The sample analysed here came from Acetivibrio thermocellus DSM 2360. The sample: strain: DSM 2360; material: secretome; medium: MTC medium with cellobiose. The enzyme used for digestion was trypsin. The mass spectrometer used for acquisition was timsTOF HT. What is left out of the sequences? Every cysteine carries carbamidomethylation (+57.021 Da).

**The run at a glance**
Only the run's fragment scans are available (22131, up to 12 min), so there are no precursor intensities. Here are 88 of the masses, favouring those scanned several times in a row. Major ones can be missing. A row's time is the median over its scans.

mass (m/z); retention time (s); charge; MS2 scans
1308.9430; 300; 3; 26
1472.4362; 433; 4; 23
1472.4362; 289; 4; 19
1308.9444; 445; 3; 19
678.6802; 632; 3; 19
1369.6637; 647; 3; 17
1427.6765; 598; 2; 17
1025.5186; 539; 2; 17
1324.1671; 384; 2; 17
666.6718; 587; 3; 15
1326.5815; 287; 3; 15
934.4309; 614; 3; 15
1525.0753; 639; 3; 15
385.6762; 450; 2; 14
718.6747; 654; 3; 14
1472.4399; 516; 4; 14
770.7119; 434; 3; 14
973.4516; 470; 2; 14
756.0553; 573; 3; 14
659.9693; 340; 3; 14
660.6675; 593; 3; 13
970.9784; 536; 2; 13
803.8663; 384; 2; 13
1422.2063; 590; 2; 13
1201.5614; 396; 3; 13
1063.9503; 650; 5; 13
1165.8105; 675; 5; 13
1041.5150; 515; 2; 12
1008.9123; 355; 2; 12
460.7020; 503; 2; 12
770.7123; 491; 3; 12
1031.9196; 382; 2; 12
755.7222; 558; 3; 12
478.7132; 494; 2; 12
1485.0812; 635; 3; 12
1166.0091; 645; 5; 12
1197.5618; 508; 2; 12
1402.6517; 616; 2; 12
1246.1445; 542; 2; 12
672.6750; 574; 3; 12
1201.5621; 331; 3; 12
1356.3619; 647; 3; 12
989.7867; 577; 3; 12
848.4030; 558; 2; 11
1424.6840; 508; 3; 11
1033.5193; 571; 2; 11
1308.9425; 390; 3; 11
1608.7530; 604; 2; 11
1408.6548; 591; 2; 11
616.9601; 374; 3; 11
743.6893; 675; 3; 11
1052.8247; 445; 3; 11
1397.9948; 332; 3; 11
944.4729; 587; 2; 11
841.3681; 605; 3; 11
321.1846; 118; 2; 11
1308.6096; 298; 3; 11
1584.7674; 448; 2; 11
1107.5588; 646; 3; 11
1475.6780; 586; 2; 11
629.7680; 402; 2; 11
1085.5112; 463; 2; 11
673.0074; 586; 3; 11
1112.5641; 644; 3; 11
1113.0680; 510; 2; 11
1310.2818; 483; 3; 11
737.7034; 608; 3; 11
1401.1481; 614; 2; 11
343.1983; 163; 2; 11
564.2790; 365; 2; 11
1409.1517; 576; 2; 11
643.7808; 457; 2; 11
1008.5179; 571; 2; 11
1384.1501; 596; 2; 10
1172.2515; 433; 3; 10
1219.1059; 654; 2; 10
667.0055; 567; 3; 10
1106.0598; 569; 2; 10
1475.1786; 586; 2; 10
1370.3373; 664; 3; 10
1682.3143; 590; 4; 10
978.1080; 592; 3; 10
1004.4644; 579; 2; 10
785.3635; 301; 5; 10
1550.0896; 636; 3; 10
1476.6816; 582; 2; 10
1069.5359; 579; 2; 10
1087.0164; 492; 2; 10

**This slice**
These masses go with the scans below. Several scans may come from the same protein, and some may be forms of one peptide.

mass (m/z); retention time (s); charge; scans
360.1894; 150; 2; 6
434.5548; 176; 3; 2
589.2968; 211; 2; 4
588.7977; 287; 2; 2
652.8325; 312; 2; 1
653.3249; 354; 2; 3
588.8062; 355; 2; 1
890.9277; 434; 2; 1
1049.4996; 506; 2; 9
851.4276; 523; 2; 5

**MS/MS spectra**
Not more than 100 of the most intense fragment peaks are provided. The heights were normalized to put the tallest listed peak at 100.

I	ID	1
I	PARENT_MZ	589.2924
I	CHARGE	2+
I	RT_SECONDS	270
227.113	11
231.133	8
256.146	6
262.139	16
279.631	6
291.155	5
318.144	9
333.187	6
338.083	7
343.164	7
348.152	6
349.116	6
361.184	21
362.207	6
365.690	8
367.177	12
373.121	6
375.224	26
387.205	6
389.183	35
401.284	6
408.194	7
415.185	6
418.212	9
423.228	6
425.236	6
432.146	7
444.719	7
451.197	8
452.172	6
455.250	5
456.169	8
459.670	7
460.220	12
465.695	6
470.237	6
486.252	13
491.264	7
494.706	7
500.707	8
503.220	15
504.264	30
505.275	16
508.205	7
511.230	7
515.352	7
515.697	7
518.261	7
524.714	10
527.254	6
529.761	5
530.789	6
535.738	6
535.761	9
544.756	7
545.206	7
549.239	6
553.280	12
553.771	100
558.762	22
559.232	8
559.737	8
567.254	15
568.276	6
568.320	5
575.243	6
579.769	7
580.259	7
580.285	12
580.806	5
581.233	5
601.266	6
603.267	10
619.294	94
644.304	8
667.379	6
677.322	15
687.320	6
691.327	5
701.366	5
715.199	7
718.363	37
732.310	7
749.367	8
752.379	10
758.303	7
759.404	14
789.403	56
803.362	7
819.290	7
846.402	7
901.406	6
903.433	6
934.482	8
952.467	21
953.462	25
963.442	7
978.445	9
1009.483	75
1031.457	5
Labelled peaks:
  262.139 y2 +DK
  375.224 y3 +I
  504.264 y4 +E
  619.294 y5 +N[Deamidated]
  718.363 y6 +V
  789.403 y7 +A
  952.467 y8 +Y
  1009.483 y9 +G
  553.771 y10++ +P
  389.183 b4
  460.220 b5 +A
  803.362 b8 +VN[Deamidated]E
  1031.457 b10 +ID
  486.252 y4-H2O
  580.285 p-H2O++
  318.144 int PGY
  415.185 int AVN[Deamidated]E
  953.462 y8 M+1
Sequences that fit:
- APGYAVN[Deamidated]EIDK, 0.99
Source protein: Carbohydrate binding family 6 (Cthe_2193, A3DHG6)

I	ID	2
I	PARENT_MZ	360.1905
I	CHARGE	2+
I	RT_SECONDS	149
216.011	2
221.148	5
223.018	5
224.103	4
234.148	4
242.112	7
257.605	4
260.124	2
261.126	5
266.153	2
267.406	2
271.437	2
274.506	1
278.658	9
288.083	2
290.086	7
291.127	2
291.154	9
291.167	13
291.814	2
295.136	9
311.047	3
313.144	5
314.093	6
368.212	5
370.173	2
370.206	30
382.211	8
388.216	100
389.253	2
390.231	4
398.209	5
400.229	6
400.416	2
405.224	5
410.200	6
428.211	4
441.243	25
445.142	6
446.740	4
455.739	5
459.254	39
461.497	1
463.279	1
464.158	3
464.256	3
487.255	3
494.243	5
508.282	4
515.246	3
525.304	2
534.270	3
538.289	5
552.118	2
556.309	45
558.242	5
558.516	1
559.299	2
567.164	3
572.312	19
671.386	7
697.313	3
Labelled peaks:
  234.148 y2 +SK
  291.167 y3 +G
  388.216 y4 +P
  459.254 y5 +A
  556.309 y6 +P
  278.658 y6++
  261.126 b2 +YP
  370.206 y4-H2O
  441.243 y5-H2O
  538.289 y6-H2O
  224.103 int PGS-H2O
  242.112 int PGS
  266.153 int PAP
Sequences that fit:
- YPAPGSK, 0.98
Source protein: Carbohydrate binding family 6 (Cthe_2193, A3DHG6)

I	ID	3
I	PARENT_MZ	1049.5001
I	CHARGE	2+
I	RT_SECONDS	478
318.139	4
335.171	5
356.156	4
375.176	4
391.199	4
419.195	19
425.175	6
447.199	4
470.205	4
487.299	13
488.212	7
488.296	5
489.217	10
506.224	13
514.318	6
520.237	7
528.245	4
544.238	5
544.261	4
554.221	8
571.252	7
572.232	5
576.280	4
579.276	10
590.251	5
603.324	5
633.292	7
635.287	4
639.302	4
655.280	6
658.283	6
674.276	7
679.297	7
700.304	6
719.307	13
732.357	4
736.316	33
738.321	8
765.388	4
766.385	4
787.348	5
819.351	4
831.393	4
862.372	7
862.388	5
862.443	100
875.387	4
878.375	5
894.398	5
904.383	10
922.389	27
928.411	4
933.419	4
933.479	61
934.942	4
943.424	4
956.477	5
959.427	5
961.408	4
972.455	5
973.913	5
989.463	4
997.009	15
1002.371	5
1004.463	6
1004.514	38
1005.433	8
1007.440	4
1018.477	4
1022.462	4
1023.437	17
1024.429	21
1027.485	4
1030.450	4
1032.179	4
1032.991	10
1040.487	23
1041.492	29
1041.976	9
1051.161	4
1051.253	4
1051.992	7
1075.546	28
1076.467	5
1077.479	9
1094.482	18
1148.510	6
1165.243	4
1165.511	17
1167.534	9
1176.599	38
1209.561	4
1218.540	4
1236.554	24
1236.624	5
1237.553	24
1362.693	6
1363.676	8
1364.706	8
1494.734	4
Labelled peaks:
  487.299 y4
  765.388 y6 +YD
  862.443 y7 +P
  933.479 y8 +A
  1004.514 y9 +A
  1075.546 y10 +A
  1176.599 y11 +T
  1362.693 y12 +W
  972.455 y17++
  318.139 b3 +GPY
  419.195 b4 +T
  506.224 b5 +S
  736.316 b7 +TE
  922.389 b8 +W
  1023.437 b9 +T
  1094.482 b10 +A
  1165.511 b11 +A
  1236.554 b12 +A
  831.393 y15-H2O++
  488.212 b5-H2O
  904.383 b8-H2O
  1005.433 b9-H2O
  1076.467 b10-H2O
  1218.540 b12-H2O
  391.199 a4
  894.398 a8
  1040.487 p-H2O++
  520.237 int YDQI
  679.297 int PYTSTE
  1237.553 b12 M+1
Sequences that fit:
- GPYTSTEWTAAAPYDQIAR, 0.99
Source protein: Carbohydrate binding family 6 (Cthe_2193, A3DHG6)

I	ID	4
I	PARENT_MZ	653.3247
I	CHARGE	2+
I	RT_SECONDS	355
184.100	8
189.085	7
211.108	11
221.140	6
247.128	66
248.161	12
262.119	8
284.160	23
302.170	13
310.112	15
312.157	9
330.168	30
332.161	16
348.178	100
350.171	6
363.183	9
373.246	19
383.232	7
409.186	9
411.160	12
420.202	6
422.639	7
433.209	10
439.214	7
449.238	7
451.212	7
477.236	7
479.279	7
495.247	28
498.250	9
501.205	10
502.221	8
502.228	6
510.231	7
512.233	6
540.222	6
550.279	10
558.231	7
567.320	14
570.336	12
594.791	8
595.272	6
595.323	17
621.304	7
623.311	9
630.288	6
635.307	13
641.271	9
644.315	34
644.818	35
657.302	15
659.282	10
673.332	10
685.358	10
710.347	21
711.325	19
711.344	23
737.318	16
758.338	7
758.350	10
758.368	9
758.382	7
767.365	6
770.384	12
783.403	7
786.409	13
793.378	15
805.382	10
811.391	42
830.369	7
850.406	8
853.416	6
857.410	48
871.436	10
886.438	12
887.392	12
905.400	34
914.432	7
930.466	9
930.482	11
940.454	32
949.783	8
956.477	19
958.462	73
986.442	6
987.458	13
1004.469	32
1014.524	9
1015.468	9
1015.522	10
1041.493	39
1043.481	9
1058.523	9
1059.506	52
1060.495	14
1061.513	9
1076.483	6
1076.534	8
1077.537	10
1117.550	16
Labelled peaks:
  570.336 y5
  685.358 y6 +N[Deamidated]
  857.410 y8 +GD
  956.477 y9 +V
  350.171 b3 +TTF
  449.238 b4 +V
  420.202 y8-H2O++
  332.161 b3-H2O
  644.315 p-H2O++
  644.818 p-H2O++ M+1
Sequences that fit:
- TTFVGDN[Deamidated]GQPLR, 0.55
Source protein: Carbohydrate binding family 6 (Cthe_2193, A3DHG6), if the peptide is right

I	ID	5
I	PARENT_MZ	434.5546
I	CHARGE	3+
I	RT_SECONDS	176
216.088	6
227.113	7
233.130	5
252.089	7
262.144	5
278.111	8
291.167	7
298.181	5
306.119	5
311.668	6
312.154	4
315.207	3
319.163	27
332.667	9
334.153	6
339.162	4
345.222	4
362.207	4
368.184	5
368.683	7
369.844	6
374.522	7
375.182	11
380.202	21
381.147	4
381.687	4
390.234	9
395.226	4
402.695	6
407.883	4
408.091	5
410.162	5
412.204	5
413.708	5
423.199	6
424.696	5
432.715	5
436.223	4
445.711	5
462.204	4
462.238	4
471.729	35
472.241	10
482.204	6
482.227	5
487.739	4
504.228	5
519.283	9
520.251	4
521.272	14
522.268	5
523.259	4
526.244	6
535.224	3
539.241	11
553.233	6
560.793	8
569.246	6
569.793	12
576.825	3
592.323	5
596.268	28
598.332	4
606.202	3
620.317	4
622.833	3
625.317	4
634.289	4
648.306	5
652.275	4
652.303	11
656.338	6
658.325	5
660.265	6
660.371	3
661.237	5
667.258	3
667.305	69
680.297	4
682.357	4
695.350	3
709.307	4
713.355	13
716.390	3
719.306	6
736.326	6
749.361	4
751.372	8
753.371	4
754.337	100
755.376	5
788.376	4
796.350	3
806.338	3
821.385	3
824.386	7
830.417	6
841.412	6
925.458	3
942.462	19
Labelled peaks:
  291.167 y3 +SGK
  390.234 y4 +V
  519.283 y5 +E
  656.338 y6 +H
  713.355 y7 +G
  841.412 y8 +Q
  942.462 y9 +T
  471.729 y9++
  521.272 y10++ +V
  569.793 y11++ +P
  380.202 y11+++
  695.350 y7-H2O
  824.386 y8-NH3
  412.204 y8-H2O++
  560.793 y11-H2O++
  233.130 a2
Sequences that fit:
- YPVTQGHEVSGK, 0.99
Source protein: Alcohol dehydrogenase GroES domain protein (Cthe_0388, A3DCE7)

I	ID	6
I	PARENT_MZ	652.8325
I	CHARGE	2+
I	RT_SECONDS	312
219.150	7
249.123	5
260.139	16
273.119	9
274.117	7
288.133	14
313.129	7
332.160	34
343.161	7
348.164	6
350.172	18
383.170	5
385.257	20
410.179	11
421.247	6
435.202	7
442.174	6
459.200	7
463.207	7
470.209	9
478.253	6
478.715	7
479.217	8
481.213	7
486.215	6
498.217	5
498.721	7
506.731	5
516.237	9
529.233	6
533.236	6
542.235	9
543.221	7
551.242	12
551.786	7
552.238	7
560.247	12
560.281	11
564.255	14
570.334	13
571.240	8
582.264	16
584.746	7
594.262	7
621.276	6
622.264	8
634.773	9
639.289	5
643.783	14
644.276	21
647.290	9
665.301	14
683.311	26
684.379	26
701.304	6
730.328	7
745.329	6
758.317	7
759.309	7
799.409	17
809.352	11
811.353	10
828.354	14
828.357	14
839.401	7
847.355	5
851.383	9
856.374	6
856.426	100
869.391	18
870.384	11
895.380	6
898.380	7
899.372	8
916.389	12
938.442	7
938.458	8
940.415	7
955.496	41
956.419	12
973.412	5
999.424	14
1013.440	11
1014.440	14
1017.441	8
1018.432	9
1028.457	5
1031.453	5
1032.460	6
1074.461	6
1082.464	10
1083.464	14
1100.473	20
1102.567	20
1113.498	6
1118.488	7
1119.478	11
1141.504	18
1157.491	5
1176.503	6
Labelled peaks:
  385.257 y3 +PLR
  570.334 y5 +GQ
  684.379 y6 +N
  799.409 y7 +D
  856.426 y8 +G
  955.496 y9 +V
  478.253 y9++
  1102.567 y10 +F
  551.786 y10++
  350.172 b3 +TTF
  839.401 y8-NH3
  332.160 b3-H2O
Sequences that fit:
- TTFVGDNGQPLR, 0.99
Source protein: Carbohydrate binding family 6 (Cthe_2193, A3DHG6)

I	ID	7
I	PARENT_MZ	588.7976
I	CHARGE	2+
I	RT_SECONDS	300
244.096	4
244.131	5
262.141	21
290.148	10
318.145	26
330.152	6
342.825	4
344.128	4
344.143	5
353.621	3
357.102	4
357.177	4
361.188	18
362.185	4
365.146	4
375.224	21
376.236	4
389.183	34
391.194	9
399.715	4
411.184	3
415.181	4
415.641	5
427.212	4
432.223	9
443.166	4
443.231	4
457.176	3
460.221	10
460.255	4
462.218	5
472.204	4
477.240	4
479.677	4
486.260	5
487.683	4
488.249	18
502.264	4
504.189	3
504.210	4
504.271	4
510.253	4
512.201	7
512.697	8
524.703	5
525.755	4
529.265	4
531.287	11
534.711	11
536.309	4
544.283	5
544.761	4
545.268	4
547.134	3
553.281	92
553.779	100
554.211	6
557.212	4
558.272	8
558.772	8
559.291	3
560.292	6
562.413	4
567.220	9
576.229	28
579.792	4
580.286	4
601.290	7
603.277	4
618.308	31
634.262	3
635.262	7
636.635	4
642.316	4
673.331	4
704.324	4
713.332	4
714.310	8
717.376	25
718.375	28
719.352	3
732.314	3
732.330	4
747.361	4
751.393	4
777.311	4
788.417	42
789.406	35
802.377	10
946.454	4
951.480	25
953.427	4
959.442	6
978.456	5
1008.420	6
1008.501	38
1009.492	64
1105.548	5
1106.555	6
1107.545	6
Compared with scan 1, this peptide measures about 0.99 Da lighter. The peaks in common include scan 1's b4, b5, y2, y3 and y4. Shifted by that mass: scan 1's b8 to 802.377, y5 to 618.308, y6 to 717.376, y7 to 788.417, y8 to 951.480.
Labelled peaks:
  262.141 y2 +DK
  375.224 y3 +I
  504.271 y4 +E
  618.308 y5 +N
  717.376 y6 +V
  788.417 y7 +A
  951.480 y8 +Y
  1008.501 y9 +G
  1105.548 y10 +P
  553.281 y10++
  389.183 b4
  460.221 b5 +A
  559.291 b6 +V
  673.331 b7 +N
  802.377 b8 +E
  244.131 y2-H2O
  486.260 y4-H2O
  601.290 y5-NH3
  544.283 y10-H2O++
  544.761 y10-NH3++
  361.188 a4
  432.223 a5
  579.792 p-H2O++
  580.286 p-NH3++
  318.145 int PGY
  357.177 int NEI
  472.204 int NEID
  488.249 int PGYAV
  545.268 y10-NH3++ M+1
  553.779 y10++ M+1
  1106.555 y10 M+1
Sequences that fit:
- APGYAVNEIDK, 0.99
Source protein: Carbohydrate binding family 6 (Cthe_2193, A3DHG6)

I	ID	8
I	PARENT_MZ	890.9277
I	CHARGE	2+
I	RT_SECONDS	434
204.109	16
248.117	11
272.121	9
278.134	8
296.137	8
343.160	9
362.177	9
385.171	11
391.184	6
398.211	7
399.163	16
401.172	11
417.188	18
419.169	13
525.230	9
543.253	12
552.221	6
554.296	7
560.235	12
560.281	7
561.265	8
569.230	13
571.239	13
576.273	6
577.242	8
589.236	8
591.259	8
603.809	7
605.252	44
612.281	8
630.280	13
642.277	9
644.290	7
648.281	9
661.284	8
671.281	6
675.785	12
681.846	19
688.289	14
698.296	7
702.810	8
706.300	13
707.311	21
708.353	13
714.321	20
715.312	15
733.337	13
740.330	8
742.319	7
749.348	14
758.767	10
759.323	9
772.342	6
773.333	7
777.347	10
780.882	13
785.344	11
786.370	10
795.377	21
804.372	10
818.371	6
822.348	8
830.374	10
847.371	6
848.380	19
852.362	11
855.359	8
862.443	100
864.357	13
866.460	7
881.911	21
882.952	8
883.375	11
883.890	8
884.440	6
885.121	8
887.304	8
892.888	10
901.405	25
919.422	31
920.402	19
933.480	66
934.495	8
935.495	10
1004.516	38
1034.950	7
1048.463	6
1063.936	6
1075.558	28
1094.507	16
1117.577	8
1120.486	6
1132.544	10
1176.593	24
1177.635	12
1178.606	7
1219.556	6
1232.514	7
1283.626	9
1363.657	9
Compared with scan 3, the neutral mass is about 317.14 Da lighter. Shared peaks include that scan's y7, y8, y9, y10 and y11. Shifted by that mass: scan 3's b7 to 419.169 (b4 here), b8 to 605.252 (b5 here), b9 to 706.300 (b6 here), b10 to 777.347 (b7 here), b11 to 848.380 (b8 here).
Labelled peaks:
  862.443 y7
  933.480 y8 +A
  1004.516 y9 +A
  1075.558 y10 +A
  1176.593 y11 +T
  681.846 y12++ +W
  419.169 b4
  605.252 b5 +W
  706.300 b6 +T
  777.347 b7 +A
  848.380 b8 +A
  919.422 b9 +A
  272.121 b3-H2O
  401.172 b4-H2O
  688.289 b6-H2O
  759.323 b7-H2O
  830.374 b8-H2O
  901.405 b9-H2O
  391.184 a4
  749.348 a7
  881.911 p-H2O++
Sequences that fit:
- TSTEWTAAAPYDQIAR, 0.90
Source protein: Carbohydrate binding family 6 (Cthe_2193, A3DHG6)

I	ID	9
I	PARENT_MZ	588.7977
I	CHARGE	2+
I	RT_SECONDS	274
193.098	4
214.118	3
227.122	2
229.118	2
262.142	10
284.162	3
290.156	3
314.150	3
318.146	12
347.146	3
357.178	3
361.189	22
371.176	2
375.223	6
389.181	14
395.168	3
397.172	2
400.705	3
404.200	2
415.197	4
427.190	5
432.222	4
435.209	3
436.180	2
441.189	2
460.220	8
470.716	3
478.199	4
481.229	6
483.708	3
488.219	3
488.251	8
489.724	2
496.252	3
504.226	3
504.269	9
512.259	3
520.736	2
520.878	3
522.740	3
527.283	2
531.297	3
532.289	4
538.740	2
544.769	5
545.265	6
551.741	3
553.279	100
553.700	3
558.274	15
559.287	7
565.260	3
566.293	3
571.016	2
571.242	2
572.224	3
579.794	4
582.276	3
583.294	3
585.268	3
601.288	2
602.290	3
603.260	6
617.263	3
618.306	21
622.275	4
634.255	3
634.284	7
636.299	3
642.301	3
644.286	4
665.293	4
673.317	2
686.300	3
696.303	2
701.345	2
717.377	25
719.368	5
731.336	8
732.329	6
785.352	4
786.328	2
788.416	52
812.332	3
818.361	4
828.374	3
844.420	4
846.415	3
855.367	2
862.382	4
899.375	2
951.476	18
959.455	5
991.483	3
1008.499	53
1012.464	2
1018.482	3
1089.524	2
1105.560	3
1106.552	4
The same precursor as scan 7 and at about the same time. Shared peaks include scan 7's y4, y5, y6, y7, y8, y9, y10 and y10++.
Labelled peaks:
  262.142 y2 +DK
  375.223 y3 +I
  504.269 y4 +E
  618.306 y5 +N
  717.377 y6 +V
  788.416 y7 +A
  951.476 y8 +Y
  1008.499 y9 +G
  1105.560 y10 +P
  553.279 y10++
  389.181 b4
  460.220 b5 +A
  559.287 b6 +V
  601.288 y5-NH3
  991.483 y9-NH3
  544.769 y10-NH3++
  371.176 b4-H2O
  785.352 b8-NH3
  1012.464 b10-H2O
  361.189 a4
  432.222 a5
  579.794 p-H2O++
  214.118 int VN
  229.118 int ID
  318.146 int PGY
  357.178 int NEI
  488.251 int PGYAV
  602.290 int PGYAVN
Sequences that fit:
- APGYAVNEIDK, 0.99
Source protein: Carbohydrate binding family 6 (Cthe_2193, A3DHG6)

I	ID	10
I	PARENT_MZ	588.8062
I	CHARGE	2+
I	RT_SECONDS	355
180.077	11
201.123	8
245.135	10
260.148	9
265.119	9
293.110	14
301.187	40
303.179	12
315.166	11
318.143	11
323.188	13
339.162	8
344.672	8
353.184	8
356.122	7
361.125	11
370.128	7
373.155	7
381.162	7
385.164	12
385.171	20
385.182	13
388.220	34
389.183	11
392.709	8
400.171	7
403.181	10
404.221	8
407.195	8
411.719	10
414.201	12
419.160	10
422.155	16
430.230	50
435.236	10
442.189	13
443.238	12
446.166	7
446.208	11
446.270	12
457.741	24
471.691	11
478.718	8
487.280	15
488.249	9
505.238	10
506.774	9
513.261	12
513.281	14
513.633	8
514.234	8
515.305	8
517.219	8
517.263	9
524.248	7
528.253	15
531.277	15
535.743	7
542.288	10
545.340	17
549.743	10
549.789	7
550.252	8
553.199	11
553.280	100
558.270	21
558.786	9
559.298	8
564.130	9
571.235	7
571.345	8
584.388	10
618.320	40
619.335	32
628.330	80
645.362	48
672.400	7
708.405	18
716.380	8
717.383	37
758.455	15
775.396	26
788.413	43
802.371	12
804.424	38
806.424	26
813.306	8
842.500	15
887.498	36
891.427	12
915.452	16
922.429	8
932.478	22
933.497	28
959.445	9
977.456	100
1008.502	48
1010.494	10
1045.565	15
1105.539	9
Labelled peaks:
  301.187 y3 +PGK
  388.220 y4 +S
  487.280 y5 +V
  618.320 y6 +M
  717.383 y7 +V
  804.424 y8 +S
  932.478 y9 +Q
  1045.565 y10 +L
  245.135 b2 +ML
  559.298 b5 +QSV
  915.452 y9-NH3
  457.741 y9-H2O++
Sequences that fit:
- MLQSVMVSPGK, 0.99
Source protein: Alcohol dehydrogenase GroES domain protein (Cthe_0388, A3DCE7)

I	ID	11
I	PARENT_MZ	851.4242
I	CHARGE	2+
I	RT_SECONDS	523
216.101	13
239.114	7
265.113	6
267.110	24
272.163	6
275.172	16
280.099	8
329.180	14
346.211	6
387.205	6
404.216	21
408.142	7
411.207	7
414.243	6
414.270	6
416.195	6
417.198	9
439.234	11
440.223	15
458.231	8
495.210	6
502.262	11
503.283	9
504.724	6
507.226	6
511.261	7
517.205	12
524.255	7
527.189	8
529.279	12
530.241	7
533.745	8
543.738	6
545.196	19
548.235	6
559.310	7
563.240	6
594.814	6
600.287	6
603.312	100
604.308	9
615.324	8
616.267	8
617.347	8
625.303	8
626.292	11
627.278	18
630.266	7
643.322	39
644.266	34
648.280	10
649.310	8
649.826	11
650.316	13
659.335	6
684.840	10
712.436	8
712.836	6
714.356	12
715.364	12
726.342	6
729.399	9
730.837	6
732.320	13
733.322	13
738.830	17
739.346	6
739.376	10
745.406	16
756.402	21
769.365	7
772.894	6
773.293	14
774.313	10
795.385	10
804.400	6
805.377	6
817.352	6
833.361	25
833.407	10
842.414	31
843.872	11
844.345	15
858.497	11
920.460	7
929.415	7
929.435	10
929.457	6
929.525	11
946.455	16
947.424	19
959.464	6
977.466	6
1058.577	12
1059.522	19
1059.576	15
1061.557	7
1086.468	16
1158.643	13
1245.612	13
Labelled peaks:
  275.172 y3 +AGK
  404.216 y4 +E
  503.283 y5 +V
  745.406 y7 +EL
  858.497 y8 +I
  929.525 y9 +A
  1058.577 y10 +E
  267.110 b2 +HE
  545.196 b4 +DY
  644.266 b5 +V
  844.345 b7 +EA
  1086.468 b9 +IE
  543.738 b9++
  600.287 b10++ +L
  649.826 b11++ +V
  527.189 b4-H2O
  769.365 b14-H2O++
  239.114 a2
  517.205 a4
  842.414 p-H2O++
  408.142 int EDY
  1059.576 y10 M+1
Sequences that fit:
- HEDYVEAIELVEAGK, 0.99
Source protein: Alcohol dehydrogenase GroES domain protein (Cthe_0388, A3DCE7)

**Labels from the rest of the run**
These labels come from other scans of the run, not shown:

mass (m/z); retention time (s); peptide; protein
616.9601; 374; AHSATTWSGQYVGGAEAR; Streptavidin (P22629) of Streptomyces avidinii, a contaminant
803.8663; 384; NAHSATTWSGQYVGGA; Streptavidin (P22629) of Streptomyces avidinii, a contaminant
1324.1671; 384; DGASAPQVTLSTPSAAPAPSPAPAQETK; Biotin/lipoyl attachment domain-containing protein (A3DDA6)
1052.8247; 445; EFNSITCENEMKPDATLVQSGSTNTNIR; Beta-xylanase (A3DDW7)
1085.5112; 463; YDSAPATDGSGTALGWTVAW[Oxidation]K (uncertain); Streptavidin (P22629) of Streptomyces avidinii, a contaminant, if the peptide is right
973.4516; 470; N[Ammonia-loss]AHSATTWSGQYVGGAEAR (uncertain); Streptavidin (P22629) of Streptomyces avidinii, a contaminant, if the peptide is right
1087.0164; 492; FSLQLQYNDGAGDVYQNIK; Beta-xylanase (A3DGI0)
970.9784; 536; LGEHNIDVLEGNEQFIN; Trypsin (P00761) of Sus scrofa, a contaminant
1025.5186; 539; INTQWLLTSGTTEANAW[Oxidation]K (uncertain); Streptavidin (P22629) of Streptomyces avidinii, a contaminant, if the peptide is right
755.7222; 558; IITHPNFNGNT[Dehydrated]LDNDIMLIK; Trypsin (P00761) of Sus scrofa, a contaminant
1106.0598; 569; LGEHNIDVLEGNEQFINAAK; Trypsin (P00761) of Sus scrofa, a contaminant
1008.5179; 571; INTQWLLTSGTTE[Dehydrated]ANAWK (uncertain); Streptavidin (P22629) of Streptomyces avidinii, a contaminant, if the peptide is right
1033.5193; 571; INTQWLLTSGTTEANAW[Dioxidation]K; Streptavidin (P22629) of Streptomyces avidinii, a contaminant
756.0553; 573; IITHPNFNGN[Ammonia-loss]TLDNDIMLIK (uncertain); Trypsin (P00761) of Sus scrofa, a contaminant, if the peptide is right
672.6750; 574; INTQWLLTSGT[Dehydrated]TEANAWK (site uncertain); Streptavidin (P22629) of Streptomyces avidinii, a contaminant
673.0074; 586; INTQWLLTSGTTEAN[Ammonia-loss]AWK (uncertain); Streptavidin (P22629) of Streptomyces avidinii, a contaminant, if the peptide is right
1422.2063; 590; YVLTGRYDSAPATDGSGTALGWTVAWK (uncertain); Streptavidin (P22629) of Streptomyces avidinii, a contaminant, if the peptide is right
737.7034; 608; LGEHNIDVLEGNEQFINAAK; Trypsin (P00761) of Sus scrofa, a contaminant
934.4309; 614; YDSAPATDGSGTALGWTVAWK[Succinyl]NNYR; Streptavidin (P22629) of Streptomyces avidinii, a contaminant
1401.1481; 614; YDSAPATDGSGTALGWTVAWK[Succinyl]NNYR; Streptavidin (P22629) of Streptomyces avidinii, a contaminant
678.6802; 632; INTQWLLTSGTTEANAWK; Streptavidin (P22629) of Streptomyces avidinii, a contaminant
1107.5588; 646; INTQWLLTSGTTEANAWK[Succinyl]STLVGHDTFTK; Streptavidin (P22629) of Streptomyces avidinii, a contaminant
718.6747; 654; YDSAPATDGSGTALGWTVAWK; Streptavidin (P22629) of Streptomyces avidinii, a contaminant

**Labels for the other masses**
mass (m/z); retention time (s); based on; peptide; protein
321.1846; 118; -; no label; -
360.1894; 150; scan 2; YPAPGSK; Carbohydrate binding family 6 (A3DHG6)
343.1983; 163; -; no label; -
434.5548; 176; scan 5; YPVTQGHEVSGK; Alcohol dehydrogenase GroES domain protein (A3DCE7)
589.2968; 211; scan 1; APGYAVN[Deamidated]EIDK; Carbohydrate binding family 6 (A3DHG6)
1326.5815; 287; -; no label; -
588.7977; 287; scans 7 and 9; APGYAVNEIDK; Carbohydrate binding family 6 (A3DHG6)
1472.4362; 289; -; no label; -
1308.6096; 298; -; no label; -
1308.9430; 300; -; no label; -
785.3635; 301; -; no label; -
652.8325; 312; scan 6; TTFVGDNGQPLR; Carbohydrate binding family 6 (A3DHG6)
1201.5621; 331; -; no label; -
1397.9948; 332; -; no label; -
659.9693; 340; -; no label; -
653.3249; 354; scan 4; TTFVGDN[Deamidated]GQPLR (uncertain); Carbohydrate binding family 6 (A3DHG6), if the peptide is right
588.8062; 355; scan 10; MLQSVMVSPGK; Alcohol dehydrogenase GroES domain protein (A3DCE7)
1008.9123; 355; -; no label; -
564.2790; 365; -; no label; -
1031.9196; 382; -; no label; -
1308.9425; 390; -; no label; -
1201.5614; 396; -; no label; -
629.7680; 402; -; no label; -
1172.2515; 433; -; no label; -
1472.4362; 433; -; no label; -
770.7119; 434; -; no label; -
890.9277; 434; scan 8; TSTEWTAAAPYDQIAR; Carbohydrate binding family 6 (A3DHG6)
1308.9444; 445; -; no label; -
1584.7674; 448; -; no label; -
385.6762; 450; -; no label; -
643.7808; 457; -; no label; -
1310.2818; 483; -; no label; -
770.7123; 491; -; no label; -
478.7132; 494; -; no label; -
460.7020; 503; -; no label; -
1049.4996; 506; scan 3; GPYTSTEWTAAAPYDQIAR; Carbohydrate binding family 6 (A3DHG6)
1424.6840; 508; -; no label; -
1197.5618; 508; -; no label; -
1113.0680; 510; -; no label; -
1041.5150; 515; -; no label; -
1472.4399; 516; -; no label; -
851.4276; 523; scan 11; HEDYVEAIELVEAGK; Alcohol dehydrogenase GroES domain protein (A3DCE7)
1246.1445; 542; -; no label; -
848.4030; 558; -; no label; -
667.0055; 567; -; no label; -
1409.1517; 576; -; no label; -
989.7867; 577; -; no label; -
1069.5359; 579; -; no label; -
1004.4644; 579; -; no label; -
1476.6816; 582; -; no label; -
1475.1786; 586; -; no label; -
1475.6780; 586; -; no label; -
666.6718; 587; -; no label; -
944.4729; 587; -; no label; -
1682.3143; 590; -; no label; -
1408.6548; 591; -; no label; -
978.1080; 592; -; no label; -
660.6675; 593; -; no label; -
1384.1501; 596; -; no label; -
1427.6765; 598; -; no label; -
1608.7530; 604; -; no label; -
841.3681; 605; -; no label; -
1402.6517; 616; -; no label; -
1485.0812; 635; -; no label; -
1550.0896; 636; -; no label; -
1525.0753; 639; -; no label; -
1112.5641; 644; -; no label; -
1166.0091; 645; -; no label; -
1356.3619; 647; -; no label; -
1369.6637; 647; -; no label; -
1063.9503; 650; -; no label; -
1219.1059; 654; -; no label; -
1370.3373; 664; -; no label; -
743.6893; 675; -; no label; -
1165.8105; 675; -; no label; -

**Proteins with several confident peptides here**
- Scans 1, 2, 3, 6, 7, 8 and 9: 5 peptides of Carbohydrate binding family 6 (Cthe_2193, A3DHG6). These scans cover residues 50-80 and 100-117 of its 948 residues. Scan 4 may belong here too.
- Scans 5, 10 and 11: 3 peptides of Alcohol dehydrogenase GroES domain protein (Cthe_0388, A3DCE7). These scans cover residues 1-11, 53-64 and 288-302 of its 344 residues.